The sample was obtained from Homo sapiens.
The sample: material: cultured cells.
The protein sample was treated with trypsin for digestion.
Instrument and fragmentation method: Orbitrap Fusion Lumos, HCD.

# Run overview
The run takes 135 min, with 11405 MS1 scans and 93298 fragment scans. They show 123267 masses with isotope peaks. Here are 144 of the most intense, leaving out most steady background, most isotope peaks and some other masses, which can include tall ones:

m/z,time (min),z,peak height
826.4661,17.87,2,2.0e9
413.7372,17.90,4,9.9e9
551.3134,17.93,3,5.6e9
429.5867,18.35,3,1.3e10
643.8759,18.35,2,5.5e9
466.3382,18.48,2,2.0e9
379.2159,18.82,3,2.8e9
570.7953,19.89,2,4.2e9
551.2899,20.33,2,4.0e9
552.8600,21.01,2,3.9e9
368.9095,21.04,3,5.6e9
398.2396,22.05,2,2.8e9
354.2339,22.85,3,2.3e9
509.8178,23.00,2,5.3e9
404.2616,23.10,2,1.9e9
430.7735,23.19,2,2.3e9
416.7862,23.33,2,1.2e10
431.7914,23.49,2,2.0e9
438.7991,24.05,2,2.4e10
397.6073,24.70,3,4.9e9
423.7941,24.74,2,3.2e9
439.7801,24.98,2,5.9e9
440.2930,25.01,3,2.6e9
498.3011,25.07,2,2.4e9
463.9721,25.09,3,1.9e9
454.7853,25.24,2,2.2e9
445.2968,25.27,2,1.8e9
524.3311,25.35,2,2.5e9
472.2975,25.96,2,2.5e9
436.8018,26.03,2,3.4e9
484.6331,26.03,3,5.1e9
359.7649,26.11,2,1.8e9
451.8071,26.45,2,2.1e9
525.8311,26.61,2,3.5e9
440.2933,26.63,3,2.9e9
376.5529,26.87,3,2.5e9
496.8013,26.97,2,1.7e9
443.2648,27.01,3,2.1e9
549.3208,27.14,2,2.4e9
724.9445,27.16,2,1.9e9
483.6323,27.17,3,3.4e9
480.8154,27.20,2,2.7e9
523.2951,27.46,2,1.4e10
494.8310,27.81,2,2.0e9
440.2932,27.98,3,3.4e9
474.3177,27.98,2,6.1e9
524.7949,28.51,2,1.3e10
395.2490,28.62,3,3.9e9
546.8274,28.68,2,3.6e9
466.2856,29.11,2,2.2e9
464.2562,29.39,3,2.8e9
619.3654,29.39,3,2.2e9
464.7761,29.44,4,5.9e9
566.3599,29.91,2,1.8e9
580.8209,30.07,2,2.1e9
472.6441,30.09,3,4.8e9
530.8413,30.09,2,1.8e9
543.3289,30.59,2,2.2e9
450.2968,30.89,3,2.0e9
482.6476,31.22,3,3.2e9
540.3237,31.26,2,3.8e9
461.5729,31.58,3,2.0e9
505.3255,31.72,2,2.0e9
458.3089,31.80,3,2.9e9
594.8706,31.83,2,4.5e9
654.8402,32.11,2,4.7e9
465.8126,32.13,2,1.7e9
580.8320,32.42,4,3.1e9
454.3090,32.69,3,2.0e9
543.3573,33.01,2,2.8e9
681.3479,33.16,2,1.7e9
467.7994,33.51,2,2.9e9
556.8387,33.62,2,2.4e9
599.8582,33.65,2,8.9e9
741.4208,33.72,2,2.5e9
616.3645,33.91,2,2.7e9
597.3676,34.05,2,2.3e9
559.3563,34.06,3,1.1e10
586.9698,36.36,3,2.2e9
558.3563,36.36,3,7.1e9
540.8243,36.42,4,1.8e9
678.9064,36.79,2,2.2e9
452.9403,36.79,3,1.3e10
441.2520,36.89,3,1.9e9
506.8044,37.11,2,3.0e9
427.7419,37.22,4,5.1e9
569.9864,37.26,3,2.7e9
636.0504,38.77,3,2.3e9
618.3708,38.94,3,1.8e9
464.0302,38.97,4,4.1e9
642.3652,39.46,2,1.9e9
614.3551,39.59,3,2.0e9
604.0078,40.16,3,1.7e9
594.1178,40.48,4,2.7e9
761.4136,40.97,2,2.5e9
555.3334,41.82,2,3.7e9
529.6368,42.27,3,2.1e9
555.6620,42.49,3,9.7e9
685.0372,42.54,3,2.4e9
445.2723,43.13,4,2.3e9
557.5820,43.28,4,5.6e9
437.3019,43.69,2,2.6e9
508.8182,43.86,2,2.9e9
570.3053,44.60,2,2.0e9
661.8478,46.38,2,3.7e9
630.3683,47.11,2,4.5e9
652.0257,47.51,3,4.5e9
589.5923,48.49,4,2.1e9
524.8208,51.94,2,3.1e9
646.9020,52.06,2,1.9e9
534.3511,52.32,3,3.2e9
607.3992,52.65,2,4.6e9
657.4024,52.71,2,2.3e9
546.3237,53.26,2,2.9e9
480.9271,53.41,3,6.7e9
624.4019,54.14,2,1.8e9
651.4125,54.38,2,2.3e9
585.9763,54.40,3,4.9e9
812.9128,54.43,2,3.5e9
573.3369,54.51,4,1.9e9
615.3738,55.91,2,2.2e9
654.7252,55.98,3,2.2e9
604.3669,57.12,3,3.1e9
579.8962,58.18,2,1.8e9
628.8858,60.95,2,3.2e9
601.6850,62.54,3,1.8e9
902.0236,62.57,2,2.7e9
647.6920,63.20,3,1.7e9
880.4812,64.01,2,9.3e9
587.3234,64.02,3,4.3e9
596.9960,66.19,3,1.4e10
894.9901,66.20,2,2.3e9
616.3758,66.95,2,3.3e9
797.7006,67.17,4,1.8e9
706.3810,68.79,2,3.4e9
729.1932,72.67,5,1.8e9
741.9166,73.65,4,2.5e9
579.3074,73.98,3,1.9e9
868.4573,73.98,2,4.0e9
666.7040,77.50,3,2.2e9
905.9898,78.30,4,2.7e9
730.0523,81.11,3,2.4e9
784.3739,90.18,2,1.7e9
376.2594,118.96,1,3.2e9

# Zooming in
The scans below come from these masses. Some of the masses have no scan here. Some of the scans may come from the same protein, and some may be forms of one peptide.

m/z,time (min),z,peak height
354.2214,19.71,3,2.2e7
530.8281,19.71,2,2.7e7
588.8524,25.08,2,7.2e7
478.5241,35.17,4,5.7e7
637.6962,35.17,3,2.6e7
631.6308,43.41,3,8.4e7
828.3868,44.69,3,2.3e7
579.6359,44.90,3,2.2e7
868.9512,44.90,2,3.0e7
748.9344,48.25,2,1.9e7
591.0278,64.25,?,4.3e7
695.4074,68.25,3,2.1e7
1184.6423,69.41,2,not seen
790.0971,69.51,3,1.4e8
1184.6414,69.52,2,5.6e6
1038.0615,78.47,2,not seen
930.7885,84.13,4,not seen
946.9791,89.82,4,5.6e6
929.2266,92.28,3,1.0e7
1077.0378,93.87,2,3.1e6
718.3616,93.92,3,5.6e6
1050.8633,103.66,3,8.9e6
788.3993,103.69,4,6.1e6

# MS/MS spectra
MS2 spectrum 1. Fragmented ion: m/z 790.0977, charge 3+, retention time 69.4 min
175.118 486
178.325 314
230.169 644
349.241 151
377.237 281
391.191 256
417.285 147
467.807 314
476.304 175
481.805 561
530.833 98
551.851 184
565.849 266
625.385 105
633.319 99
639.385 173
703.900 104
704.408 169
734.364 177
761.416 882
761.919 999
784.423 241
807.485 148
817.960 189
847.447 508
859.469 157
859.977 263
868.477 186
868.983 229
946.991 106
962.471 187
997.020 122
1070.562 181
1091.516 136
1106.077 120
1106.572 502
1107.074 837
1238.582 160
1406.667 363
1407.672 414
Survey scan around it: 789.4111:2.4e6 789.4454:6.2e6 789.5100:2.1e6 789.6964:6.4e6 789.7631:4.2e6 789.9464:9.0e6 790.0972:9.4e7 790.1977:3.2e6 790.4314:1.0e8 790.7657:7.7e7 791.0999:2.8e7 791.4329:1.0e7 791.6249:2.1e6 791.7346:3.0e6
Ions assigned: y1 +R = 175.118 | y3 +SE = 391.191 | y5 +LE = 633.319 | y6 +T = 734.364 | y7 +I = 847.447 | y8 +D = 962.471 | y9 +E = 1091.516 | y10 +F = 1238.582 | y12 +PA = 1406.667 | y14++ +K[TMT6plex]E = 946.991 | b1 +[TMT6plex]-F = 377.237 | b2 +V = 476.304 | b3++ +K[TMT6plex] = 417.285 | b4++ +E = 481.805 | b6++ +PA = 565.849 | b7++ +F = 639.385 | b8++ +E = 703.900 | b9++ +D = 761.416 | b10++ +I = 817.960 | b11++ +T = 868.477 | b11-H2O++ = 859.469 | b11-NH3++ = 859.977 | a1 = 349.241 | parent-NH3+++ = 784.423 | cleaved tag = 230.169 | b8++ M+1 = 704.408 | b9++ M+1 = 761.919 | b11++ M+1 = 868.983 | y12 M+1 = 1407.672
Likeliest peptide: [TMT6plex]-FVK[TMT6plex]EPAFEDITLESER
Match confidence: 99%
Source protein: Pre-mRNA-processing factor 40 homolog A (PRPF40A, O75400)

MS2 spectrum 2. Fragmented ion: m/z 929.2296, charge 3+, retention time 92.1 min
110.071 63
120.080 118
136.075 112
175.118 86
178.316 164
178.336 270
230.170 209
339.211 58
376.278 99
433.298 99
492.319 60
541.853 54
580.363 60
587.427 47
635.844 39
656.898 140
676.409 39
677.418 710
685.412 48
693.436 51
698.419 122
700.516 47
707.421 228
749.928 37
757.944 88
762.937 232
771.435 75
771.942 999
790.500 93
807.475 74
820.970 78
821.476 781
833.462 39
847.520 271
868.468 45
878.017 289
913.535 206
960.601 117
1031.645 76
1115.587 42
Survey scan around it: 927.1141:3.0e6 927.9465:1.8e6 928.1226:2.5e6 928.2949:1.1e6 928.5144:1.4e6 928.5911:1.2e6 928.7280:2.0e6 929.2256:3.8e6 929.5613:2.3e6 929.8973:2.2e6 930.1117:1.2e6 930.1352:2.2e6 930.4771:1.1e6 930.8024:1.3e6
Ions assigned: y1 +K[TMT6plex] = 376.278 | y2 +G = 433.298 | y3 +F = 580.363 | y4 +P = 677.418 | y4++ = 339.211 | y5 +L = 790.500 | y6 +G = 847.520 | y7 +L = 960.601 | y8 +A = 1031.645 | b1 +[TMT6plex]-K[TMT6plex] = 587.427 | b2 +L = 700.516 | b5++ +PGE = 492.319 | b6++ +V = 541.853 | b8++ +TE = 656.898 | b9++ +T = 707.421 | b10++ +E = 771.942 | b11++ +V = 821.476 | b12++ +I = 878.017 | b13++ +A = 913.535 | b9-H2O++ = 698.419 | b10-H2O++ = 762.937 | immonium F = 120.080 | cleaved tag = 230.170
Likeliest peptide: [TMT6plex]-K[TMT6plex]LPGEVTETEVIALGLPFGK[TMT6plex]
Match confidence: 99%
Source protein: Polypyrimidine tract-binding protein 2 (PTBP2, Q9UKA9)

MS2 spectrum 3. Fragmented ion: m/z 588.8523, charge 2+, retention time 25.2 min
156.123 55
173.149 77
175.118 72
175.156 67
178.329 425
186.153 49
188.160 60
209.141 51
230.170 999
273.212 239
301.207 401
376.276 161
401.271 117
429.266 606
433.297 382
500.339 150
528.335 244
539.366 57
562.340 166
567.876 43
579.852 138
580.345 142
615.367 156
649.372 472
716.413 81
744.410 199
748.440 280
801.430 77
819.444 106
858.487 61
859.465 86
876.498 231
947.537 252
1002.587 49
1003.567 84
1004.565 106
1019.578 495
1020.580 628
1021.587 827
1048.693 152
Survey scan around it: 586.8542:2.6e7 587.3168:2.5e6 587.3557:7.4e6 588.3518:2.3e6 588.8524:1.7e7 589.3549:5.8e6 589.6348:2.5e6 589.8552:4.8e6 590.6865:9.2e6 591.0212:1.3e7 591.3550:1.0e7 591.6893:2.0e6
Ions assigned: y1 +K[TMT6plex] = 376.276 | y2 +G = 433.297 | y3 +E = 562.340 | y4 +S = 649.372 | y5 +V = 748.440 | y6 +Q = 876.498 | b1 +[TMT6plex]-A = 301.207 | b2 +Q = 429.266 | b3 +V = 528.335 | b4 +S = 615.367 | b5 +E = 744.410 | b6 +G = 801.430 | y6-H2O = 858.487 | y6-NH3 = 859.465 | a1 = 273.212 | a2 = 401.271 | a3 = 500.339 | a5 = 716.413 | parent-H2O++ = 579.852 | parent-NH3++ = 580.345 | cleaved tag = 230.170
Likeliest peptide: [TMT6plex]-AQVSEGK[TMT6plex]
Match confidence: 99%
Source protein: Peptidyl-prolyl cis-trans isomerase FKBP10 (FKBP10, Q96AY3)

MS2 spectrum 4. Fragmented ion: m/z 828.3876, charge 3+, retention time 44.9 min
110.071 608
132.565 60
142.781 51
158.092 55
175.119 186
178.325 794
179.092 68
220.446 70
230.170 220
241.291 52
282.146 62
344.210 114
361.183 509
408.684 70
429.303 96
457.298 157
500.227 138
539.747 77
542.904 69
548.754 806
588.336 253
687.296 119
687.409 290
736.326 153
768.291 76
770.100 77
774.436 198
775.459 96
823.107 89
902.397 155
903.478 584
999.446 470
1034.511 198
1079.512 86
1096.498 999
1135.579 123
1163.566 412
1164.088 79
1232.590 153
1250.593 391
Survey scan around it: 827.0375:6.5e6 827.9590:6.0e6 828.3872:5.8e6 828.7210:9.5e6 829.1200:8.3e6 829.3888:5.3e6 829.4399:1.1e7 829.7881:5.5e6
Ions assigned: y1 +R = 175.119 | y3 +GE = 361.183 | y7 = 687.296 | y9 +SQ = 902.397 | y10 +P = 999.446 | y10++ = 500.227 | y11 +P = 1096.498 | y11++ = 548.754 | b2 +[TMT6plex]-GG = 344.210 | b3 +L = 457.298 | b4 +M = 588.336 | b5 +V = 687.409 | b6 +S = 774.436 | b7 +E = 903.478 | b8 +M = 1034.511 | b9 +E = 1163.566 | b10 +S = 1250.593 | y1-NH3 = 158.092 | y11-H2O++ = 539.747 | b10-H2O = 1232.590 | a3 = 429.303 | internal PPS = 282.146 | immonium H = 110.071 | cleaved tag = 230.170
Likeliest peptide: [TMT6plex]-GGLMVSEMESHPPSQGPGDGER
Match confidence: 99%
Source protein: Pre-mRNA-processing factor 40 homolog A (PRPF40A, O75400)

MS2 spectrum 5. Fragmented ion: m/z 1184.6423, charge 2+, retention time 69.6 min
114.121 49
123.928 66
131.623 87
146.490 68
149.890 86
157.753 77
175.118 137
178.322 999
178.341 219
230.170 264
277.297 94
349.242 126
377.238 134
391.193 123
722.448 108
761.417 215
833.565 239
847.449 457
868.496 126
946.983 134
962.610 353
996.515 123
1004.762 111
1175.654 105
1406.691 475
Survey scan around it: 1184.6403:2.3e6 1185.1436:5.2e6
Same neutral mass as scan 1, in a different charge state and at about the same time. Recurring here: that scan's b1, b9++, b11++, y1, y3, y7, y12 and y14++.
Ions assigned: y1 +R = 175.118 | y3 +SE = 391.193 | y7 = 847.449 | y12 = 1406.691 | y14++ +K[TMT6plex]E = 946.983 | y15++ +V = 996.515 | b1 +[TMT6plex]-F = 377.238 | b3 +VK[TMT6plex] = 833.565 | b4 +E = 962.610 | b9++ = 761.417 | b11++ +IT = 868.496 | a1 = 349.242 | parent-H2O++ = 1175.654 | cleaved tag = 230.170
Likeliest peptide: [TMT6plex]-FVK[TMT6plex]EPAFEDITLESER
Match confidence: 99%
Source protein: Pre-mRNA-processing factor 40 homolog A (PRPF40A, O75400)

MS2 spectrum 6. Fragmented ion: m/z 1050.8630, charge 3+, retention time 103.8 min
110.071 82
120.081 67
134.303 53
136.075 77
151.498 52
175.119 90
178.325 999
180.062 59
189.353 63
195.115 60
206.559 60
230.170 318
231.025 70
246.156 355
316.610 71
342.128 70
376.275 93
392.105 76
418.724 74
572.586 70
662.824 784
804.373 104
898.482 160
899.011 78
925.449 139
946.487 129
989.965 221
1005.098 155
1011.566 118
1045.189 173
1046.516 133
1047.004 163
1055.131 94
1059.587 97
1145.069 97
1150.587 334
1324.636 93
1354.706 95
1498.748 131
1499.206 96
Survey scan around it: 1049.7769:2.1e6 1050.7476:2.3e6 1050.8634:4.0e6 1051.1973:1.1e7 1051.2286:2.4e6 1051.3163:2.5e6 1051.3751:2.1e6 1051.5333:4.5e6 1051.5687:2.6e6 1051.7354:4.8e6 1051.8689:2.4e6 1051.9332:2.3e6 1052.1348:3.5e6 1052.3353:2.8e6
Ions assigned: y1 +R = 175.119 | y2 +A = 246.156 | y9 = 946.487 | y10 +L = 1059.587 | b5++ = 418.724 | b9 = 1324.636 | b9++ = 662.824 | b12++ +GPE = 804.373 | b14++ +LE = 925.449 | b15++ +E = 989.965 | b16++ +I = 1046.516 | b18-NH3++ = 1145.069 | parent-NH3+++ = 1045.189 | internal PED = 342.128 | immonium F = 120.081 | cleaved tag = 230.170
Likeliest peptide: [TMT6plex]-SFSERFPEDGPELEEILTQLATADAR
Match confidence: 90%
Source protein: Dipeptidyl peptidase 3 (DPP3, Q9NY33)

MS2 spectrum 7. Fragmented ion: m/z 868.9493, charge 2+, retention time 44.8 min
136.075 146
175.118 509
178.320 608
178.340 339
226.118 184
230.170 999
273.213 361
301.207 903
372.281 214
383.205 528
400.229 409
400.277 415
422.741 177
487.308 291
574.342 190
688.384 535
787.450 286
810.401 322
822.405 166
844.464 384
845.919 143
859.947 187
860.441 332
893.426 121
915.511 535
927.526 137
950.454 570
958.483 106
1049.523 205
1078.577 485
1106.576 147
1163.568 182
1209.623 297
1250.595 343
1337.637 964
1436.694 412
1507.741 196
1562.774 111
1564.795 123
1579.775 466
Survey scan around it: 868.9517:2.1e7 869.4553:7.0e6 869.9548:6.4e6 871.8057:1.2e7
Ions assigned: y1 +R = 175.118 | y4 +PGA = 400.229 | y7 +YMQ = 822.405 | y8 +A = 893.426 | y9 +G = 950.454 | y10 +V = 1049.523 | y11 +N = 1163.568 | y12 +S = 1250.595 | y13 +S = 1337.637 | y14 +V = 1436.694 | b1 +[TMT6plex]-A = 301.207 | b2 +V = 400.277 | b3 +S = 487.308 | b4 +S = 574.342 | b5 +N = 688.384 | b6 +V = 787.450 | b7 +G = 844.464 | b8 +A = 915.511 | b9 +Y = 1078.577 | b10 +M = 1209.623 | b14 = 1562.774 | y4-NH3 = 383.205 | a1 = 273.213 | a2 = 372.281 | parent-H2O++ = 859.947 | parent-NH3++ = 860.441 | internal QP = 226.118 | immonium Y = 136.075 | cleaved tag = 230.170
Likeliest peptide: [TMT6plex]-AVSSNVGAYMQPGAR
Match confidence: 99%
Source protein: Tuftelin-interacting protein 11 (TFIP11, Q9UBB9)

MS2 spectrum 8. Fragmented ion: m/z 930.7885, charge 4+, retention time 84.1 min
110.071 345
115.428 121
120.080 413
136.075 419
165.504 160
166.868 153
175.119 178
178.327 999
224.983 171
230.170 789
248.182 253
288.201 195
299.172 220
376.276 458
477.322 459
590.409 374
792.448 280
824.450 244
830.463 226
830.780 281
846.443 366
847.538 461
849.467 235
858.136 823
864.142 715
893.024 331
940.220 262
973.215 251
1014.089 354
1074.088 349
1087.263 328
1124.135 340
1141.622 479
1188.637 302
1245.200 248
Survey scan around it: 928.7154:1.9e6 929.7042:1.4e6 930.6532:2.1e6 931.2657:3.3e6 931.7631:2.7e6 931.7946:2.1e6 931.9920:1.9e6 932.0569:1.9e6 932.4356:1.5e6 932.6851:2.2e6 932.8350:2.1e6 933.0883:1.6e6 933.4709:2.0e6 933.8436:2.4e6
Ions assigned: y1 +K[TMT6plex] = 376.276 | y2 +T = 477.322 | y3 +I = 590.409 | y6 +GSL = 847.538 | b9++ = 893.024 | b11++ +LE = 1014.089 | b13++ +GY = 1124.135 | b14+++ +Q = 792.448 | b15++ +N = 1245.200 | b15+++ = 830.463 | b16+++ +T = 864.142 | immonium Y = 136.075 | cleaved tag = 230.170
Likeliest peptide: [TMT6plex]-WAK[TMT6plex]PK[TMT6plex]ELEDLEGYQNTIVAGSLITK[TMT6plex]
Match confidence: 90%
Source protein: Pre-mRNA-processing factor 40 homolog A (PRPF40A, O75400)

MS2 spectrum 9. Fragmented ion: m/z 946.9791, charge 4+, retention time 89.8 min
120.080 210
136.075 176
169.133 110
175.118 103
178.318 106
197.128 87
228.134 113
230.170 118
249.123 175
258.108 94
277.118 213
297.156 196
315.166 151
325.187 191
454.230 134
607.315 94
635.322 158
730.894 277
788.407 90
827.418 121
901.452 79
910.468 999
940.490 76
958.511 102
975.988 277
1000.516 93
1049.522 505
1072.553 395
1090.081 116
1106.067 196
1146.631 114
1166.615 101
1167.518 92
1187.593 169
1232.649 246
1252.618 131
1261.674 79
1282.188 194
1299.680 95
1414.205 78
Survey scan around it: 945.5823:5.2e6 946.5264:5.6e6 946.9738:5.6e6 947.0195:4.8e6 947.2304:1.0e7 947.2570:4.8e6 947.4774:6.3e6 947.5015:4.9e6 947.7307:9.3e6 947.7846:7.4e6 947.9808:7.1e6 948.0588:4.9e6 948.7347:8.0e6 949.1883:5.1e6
Ions assigned: y1 +R = 175.118 | y8 = 1261.674 | y10++ +QA = 730.894 | y11++ +D = 788.407 | y13++ +PF = 910.468 | y13+++ = 607.315 | y14++ +M = 975.988 | y15++ +F = 1049.522 | y16++ +L = 1106.067 | y17++ +Y = 1187.593 | y21++ = 1414.205 | b2 +LN = 228.134 | b3 +S = 315.166 | b3-H2O = 297.156 | b9-H2O = 940.490 | internal PV-CO = 169.133 | internal PV = 197.128 | internal QE = 258.108 | internal PVQ = 325.187 | internal PVQE = 454.230 | immonium F = 120.080 | immonium Y = 136.075 | cleaved tag = 230.170
Likeliest peptide: LNSIMQASLPVQEYLFMPFDQAHK[TMT6plex]QYETAR
Match confidence: 90%
Source protein: THO complex subunit 5 (THOC5, Q13769)

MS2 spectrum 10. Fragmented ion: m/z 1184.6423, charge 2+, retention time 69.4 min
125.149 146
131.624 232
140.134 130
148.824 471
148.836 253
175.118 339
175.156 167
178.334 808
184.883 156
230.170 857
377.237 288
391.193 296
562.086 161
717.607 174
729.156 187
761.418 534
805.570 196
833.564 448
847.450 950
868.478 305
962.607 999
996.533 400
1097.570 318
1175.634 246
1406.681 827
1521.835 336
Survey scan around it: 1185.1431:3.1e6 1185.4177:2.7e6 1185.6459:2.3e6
Same precursor as scan 5 and at about the same time. The peaks in common include that scan's b4, b9++, b11++, y1, y3, y7, y12 and y15++.
Ions assigned: y1 +R = 175.118 | y3 +SE = 391.193 | y7 = 847.450 | y12 = 1406.681 | y15++ +VK[TMT6plex]E = 996.533 | b1 +[TMT6plex]-F = 377.237 | b3 +VK[TMT6plex] = 833.564 | b4 +E = 962.607 | b9 = 1521.835 | b9++ = 761.418 | b11++ +IT = 868.478 | a3 = 805.570 | parent-H2O++ = 1175.634 | cleaved tag = 230.170
Likeliest peptide: [TMT6plex]-FVK[TMT6plex]EPAFEDITLESER
Match confidence: 90%
Source protein: Pre-mRNA-processing factor 40 homolog A (PRPF40A, O75400)

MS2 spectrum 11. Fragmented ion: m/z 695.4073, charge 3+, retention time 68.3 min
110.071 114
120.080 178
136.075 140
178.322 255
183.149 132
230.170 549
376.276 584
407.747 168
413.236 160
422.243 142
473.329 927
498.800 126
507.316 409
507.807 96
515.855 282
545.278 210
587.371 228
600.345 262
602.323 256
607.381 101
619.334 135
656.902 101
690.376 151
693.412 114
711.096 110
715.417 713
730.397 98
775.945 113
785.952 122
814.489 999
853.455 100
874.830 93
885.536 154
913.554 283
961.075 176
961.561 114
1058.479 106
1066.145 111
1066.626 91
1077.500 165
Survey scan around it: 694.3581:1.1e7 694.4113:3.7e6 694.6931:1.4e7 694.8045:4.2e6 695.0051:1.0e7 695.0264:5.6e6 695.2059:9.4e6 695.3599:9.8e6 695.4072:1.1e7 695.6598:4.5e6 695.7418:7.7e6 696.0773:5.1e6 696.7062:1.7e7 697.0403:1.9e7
Ions assigned: y1 +K[TMT6plex] = 376.276 | y2 +P = 473.329 | y3 +N = 587.371 | y7 = 885.536 | b5 = 715.417 | b6 +V = 814.489 | b7 +V = 913.554 | cleaved tag = 230.170
Likeliest peptide: [TMT6plex]-GVDTLVVTNAAGGLNPK[TMT6plex]
Match confidence: 98%
Source protein: Purine nucleoside phosphorylase (PNP, P00491)

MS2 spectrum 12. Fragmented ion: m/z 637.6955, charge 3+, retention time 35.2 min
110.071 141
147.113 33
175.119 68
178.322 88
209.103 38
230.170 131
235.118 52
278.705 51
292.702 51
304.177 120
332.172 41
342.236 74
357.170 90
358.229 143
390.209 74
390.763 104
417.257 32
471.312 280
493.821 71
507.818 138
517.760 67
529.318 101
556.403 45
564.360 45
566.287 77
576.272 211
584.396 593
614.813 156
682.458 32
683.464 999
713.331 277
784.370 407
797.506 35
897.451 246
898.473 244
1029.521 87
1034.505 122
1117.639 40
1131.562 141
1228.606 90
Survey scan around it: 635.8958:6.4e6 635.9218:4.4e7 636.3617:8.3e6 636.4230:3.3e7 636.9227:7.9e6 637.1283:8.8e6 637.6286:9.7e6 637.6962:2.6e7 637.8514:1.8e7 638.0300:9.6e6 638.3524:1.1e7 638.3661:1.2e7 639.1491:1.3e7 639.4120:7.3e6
Ions assigned: y1 +R = 175.119 | y4 +SGA = 390.209 | y6 +GE = 576.272 | y7 +H = 713.331 | y7++ = 357.170 | y8 +A = 784.370 | y9 +L = 897.451 | y10 +H = 1034.505 | y10++ = 517.760 | y11 +P = 1131.562 | y11++ = 566.287 | y12 +P = 1228.606 | y12++ = 614.813 | b1 +[TMT6plex]-Q = 358.229 | b2 +L = 471.312 | b3 +I = 584.396 | b4 +V = 683.464 | b7++ +PPH = 507.818 | b8++ +L = 564.360 | a3 = 556.403 | internal AH = 209.103 | internal PH = 235.118 | internal PPH = 332.172 | immonium H = 110.071 | cleaved tag = 230.170
Likeliest peptide: [TMT6plex]-QLIVPPHLAHGESGAR
Match confidence: 99%
Source protein: Peptidyl-prolyl cis-trans isomerase FKBP10 (FKBP10, Q96AY3)

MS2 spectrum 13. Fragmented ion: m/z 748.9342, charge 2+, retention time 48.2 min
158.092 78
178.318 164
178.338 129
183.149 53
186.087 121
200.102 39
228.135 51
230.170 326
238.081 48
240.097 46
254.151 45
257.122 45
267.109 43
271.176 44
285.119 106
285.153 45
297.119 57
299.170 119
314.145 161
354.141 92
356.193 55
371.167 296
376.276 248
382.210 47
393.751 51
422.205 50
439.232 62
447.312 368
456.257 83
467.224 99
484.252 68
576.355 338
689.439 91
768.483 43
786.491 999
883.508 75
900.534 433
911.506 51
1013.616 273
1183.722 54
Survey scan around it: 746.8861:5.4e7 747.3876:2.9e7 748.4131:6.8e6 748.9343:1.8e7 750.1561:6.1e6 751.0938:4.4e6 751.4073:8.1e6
Ions assigned: y1 +K[TMT6plex] = 376.276 | y2 +A = 447.312 | y3 +E = 576.355 | y4 +I = 689.439 | y5 +P = 786.491 | y6 +N = 900.534 | y7 +I = 1013.616 | y9 +GI = 1183.722 | b2 +NA = 186.087 | b3 +Q = 314.145 | b4 +G = 371.167 | b5 +I = 484.252 | y5-H2O = 768.483 | y6-NH3 = 883.508 | b3-NH3 = 297.119 | b4-NH3 = 354.141 | b5-NH3 = 467.224 | a2 = 158.092 | a5 = 456.257 | internal AQ = 200.102 | internal IN = 228.135 | internal AQG = 257.122 | internal QGI = 299.170 | cleaved tag = 230.170
Likeliest peptide: NAQGIINPIEAK[TMT6plex]
Match confidence: 99%
Source protein: Tuftelin-interacting protein 11 (TFIP11, Q9UBB9)

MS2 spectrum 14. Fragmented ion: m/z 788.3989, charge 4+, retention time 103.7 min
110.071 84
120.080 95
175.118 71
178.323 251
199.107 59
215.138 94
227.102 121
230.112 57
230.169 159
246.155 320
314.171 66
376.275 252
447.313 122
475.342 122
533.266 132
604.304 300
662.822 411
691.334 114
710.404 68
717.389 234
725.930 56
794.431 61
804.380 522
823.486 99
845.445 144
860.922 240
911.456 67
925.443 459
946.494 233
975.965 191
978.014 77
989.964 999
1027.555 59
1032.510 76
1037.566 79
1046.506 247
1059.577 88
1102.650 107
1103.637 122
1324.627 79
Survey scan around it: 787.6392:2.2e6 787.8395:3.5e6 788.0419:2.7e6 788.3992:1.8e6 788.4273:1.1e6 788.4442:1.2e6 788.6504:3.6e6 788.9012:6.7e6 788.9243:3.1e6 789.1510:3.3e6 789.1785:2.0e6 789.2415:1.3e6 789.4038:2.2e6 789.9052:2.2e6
The same neutral mass as scan 6, in a different charge state and at about the same time. Shared peaks include scan 6's b12++, b14++, b15++, b16++, y1, y2, y9 and y10.
Ions assigned: y1 +R = 175.118 | y2 +A = 246.155 | y5 +TAD = 533.266 | y6 +A = 604.304 | y7 +L = 717.389 | y8 +Q = 845.445 | y9 +T = 946.494 | y10 +L = 1059.577 | b9 = 1324.627 | b9++ = 662.822 | b10++ +G = 691.334 | b12++ +PE = 804.380 | b13++ +L = 860.922 | b14++ +E = 925.443 | b15++ +E = 989.964 | b16++ +I = 1046.506 | internal PE-CO = 199.107 | internal LT = 215.138 | internal PE = 227.102 | internal TQ = 230.112 | immonium F = 120.080 | cleaved tag = 230.169
Likeliest peptide: [TMT6plex]-SFSERFPEDGPELEEILTQLATADAR
Match confidence: 99%
Source protein: Dipeptidyl peptidase 3 (DPP3, Q9NY33)

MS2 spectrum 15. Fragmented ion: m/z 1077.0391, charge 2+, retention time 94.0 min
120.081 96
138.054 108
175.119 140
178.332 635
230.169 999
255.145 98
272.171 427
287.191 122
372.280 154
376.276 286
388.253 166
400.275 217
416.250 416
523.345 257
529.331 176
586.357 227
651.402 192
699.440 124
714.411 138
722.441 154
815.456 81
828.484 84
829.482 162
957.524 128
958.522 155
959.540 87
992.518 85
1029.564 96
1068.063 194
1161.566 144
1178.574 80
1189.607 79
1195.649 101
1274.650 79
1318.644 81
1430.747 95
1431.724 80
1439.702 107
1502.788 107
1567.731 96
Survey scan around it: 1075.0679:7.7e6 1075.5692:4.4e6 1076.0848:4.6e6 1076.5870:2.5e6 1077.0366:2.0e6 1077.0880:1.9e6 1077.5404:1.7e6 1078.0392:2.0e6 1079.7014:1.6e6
Ions assigned: y1 +R = 175.119 | y2 +P = 272.171 | y8 = 992.518 | y10 +GE = 1178.574 | y13 +QTC[Carbamidomethyl] = 1567.731 | b1 +[TMT6plex]-G = 287.191 | b2 +L = 400.275 | b3 +W = 586.357 | b4 +Q = 714.411 | b5 +T = 815.456 | b8 +C[Carbamidomethyl]GE = 1161.566 | b9 +L = 1274.650 | y2-NH3 = 255.145 | a2 = 372.280 | immonium F = 120.081 | cleaved tag = 230.169
Likeliest peptide: [TMT6plex]-GLWQTC[Carbamidomethyl]GELMFSLEPR
Match confidence: 99%
Source protein: Dipeptidyl peptidase 3 (DPP3, Q9NY33)
Looks chimeric with: [TMT6plex]-WLGLEEAC[Carbamidomethyl]QLAQFK[TMT6plex] (2+, m/z 1076.09): y1 = 376.276 | y2 = 523.345 | b2 = 529.331 | y3 = 651.402 | b4 = 699.440 | y4 = 722.441 | b5 = 828.484 | b6 = 957.524

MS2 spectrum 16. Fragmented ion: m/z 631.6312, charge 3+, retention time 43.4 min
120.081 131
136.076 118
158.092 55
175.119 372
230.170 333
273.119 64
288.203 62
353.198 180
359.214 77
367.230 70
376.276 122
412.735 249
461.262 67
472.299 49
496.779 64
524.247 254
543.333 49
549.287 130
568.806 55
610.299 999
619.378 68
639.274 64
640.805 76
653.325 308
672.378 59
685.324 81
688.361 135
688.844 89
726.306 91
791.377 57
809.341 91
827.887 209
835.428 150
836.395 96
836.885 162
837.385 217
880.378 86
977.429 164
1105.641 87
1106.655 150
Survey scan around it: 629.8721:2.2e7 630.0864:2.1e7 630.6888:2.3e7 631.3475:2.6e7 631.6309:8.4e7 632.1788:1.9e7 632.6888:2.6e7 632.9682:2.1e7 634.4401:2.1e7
Ions assigned: y1 +R = 175.119 | y4 +AYD = 524.247 | y5 +D = 639.274 | y6 +S = 726.306 | b3 +[TMT6plex]-FGD = 549.287 | b4++ +R = 353.198 | b10++ = 685.324 | y1-NH3 = 158.092 | y2-NH3 = 273.119 | y7-CH4SO = 809.341 | y8-CH4SO = 880.378 | y9-CH4SO = 977.429 | b4-NH3 = 688.361 | b5-NH3 = 835.428 | parent-CH4SO+++ = 610.299 | immonium F = 120.081 | immonium Y = 136.076 | cleaved tag = 230.170
Likeliest peptide: [TMT6plex]-FGDRFPAM[Oxidation]SDAYDR
Match confidence: 90%
Source protein: Purine nucleoside phosphorylase (PNP, P00491)

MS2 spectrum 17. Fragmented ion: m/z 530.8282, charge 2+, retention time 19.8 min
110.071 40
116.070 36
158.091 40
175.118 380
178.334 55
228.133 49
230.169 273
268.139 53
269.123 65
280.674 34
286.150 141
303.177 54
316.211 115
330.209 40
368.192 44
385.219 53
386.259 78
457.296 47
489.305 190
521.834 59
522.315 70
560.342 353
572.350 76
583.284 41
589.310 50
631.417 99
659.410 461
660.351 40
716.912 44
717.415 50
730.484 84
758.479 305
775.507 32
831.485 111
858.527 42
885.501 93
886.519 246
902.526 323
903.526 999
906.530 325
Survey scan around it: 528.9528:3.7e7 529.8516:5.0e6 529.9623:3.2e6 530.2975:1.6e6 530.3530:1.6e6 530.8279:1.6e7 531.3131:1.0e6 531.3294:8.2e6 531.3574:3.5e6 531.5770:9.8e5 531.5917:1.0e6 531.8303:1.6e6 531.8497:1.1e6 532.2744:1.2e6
Ions assigned: y1 +R = 175.118 | y2 +Q = 303.177 | y5 +AVV = 572.350 | b2 +MK[TMT6plex] = 489.305 | b3 +A = 560.342 | b4 +V = 659.410 | b4++ = 330.209 | b5 +V = 758.479 | y1-NH3 = 158.091 | y2-NH3 = 286.150 | y3-NH3 = 385.219 | a4 = 631.417 | a5 = 730.484 | parent-NH3++ = 522.315 | cleaved tag = 230.169
Likeliest peptide: MK[TMT6plex]AVVQR
Match confidence: 95%
Source protein: D-aminoacyl-tRNA deacylase 1 (DTD1, Q8TEA8)

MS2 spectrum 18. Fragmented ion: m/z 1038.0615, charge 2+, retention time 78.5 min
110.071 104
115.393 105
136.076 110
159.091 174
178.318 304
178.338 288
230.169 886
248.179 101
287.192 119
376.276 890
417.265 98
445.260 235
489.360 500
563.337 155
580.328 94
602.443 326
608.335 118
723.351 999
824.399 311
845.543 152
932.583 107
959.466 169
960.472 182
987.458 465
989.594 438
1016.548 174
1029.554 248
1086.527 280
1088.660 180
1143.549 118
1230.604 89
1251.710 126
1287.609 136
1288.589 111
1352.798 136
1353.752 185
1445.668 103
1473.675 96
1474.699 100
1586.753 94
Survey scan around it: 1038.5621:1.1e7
Ions assigned: y1 +K[TMT6plex] = 376.276 | y2 +I = 489.360 | y3 +L = 602.443 | y5 +GW = 845.543 | y6 +S = 932.583 | y7 +G = 989.594 | y8 +V = 1088.660 | y9 +Y = 1251.710 | y10 +T = 1352.798 | b1 +[TMT6plex]-G = 287.192 | b3 +GT = 445.260 | b4 +Y = 608.335 | b5 +D = 723.351 | b6 +T = 824.399 | b7 +Y = 987.458 | b8 +V = 1086.527 | b9 +G = 1143.549 | b10 +S = 1230.604 | b11 +G = 1287.609 | b12 +W = 1473.675 | b13 +L = 1586.753 | a3 = 417.265 | a4 = 580.328 | a7 = 959.466 | parent-NH3++ = 1029.554 | immonium Y = 136.076 | immonium W = 159.091 | cleaved tag = 230.169 | a7 M+1 = 960.472
Likeliest peptide: [TMT6plex]-GGTYDTYVGSGWLIK[TMT6plex]
Match confidence: 99%
Source protein: Peptidyl-prolyl cis-trans isomerase FKBP10 (FKBP10, Q96AY3)

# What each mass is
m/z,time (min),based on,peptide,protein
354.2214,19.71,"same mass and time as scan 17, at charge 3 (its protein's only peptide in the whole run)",MK[TMT6plex]AVVQR,DTD1 (rests on one peptide)
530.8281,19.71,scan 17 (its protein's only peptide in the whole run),MK[TMT6plex]AVVQR,DTD1 (rests on one peptide)
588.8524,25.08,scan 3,[TMT6plex]-AQVSEGK[TMT6plex],FKBP10
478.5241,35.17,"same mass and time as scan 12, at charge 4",[TMT6plex]-QLIVPPHLAHGESGAR,FKBP10
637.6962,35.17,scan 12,[TMT6plex]-QLIVPPHLAHGESGAR,FKBP10
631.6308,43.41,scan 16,[TMT6plex]-FGDRFPAM[Oxidation]SDAYDR,PNP
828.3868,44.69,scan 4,[TMT6plex]-GGLMVSEMESHPPSQGPGDGER,PRPF40A
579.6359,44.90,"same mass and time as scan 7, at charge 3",[TMT6plex]-AVSSNVGAYMQPGAR,TFIP11
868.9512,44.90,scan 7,[TMT6plex]-AVSSNVGAYMQPGAR,TFIP11
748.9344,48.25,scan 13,NAQGIINPIEAK[TMT6plex],TFIP11
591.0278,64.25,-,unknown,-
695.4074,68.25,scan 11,[TMT6plex]-GVDTLVVTNAAGGLNPK[TMT6plex],PNP
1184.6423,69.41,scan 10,[TMT6plex]-FVK[TMT6plex]EPAFEDITLESER,PRPF40A
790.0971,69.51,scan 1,[TMT6plex]-FVK[TMT6plex]EPAFEDITLESER,PRPF40A
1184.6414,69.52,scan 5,[TMT6plex]-FVK[TMT6plex]EPAFEDITLESER,PRPF40A
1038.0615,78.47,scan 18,[TMT6plex]-GGTYDTYVGSGWLIK[TMT6plex],FKBP10
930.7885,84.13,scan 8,[TMT6plex]-WAK[TMT6plex]PK[TMT6plex]ELEDLEGYQNTIVAGSLITK[TMT6plex],PRPF40A
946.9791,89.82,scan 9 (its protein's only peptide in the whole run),LNSIMQASLPVQEYLFMPFDQAHK[TMT6plex]QYETAR,THOC5 (rests on one peptide)
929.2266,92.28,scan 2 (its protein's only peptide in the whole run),[TMT6plex]-K[TMT6plex]LPGEVTETEVIALGLPFGK[TMT6plex],PTBP2 (rests on one peptide)
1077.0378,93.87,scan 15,[TMT6plex]-GLWQTC[Carbamidomethyl]GELMFSLEPR,DPP3
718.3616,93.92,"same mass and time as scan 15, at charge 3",[TMT6plex]-GLWQTC[Carbamidomethyl]GELMFSLEPR,DPP3
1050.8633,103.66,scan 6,[TMT6plex]-SFSERFPEDGPELEEILTQLATADAR,DPP3
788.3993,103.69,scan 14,[TMT6plex]-SFSERFPEDGPELEEILTQLATADAR,DPP3

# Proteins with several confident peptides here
- Scans 1, 4, 5, 8 and 10: 3 peptides of Pre-mRNA-processing factor 40 homolog A (PRPF40A, O75400). These scans cover residues 10-31, 209-233 and 774-789 of its 957 residues.
- Scans 3, 12 and 18: 3 peptides of Peptidyl-prolyl cis-trans isomerase FKBP10 (FKBP10, Q96AY3). These scans cover residues 198-212, 453-468 and 528-534 of its 582 residues.
- Scans 6, 14 and 15: 2 peptides of Dipeptidyl peptidase 3 (DPP3, Q9NY33). These scans cover residues 142-157 and 699-724 of its 737 residues.
- Scans 7 and 13: 2 peptides of Tuftelin-interacting protein 11 (TFIP11, Q9UBB9). These scans cover residues 171-182 and 714-728 of its 837 residues.
- Scans 11 and 16: 2 peptides of Purine nucleoside phosphorylase (PNP, P00491). These scans cover residues 107-123 and 155-168 of its 289 residues.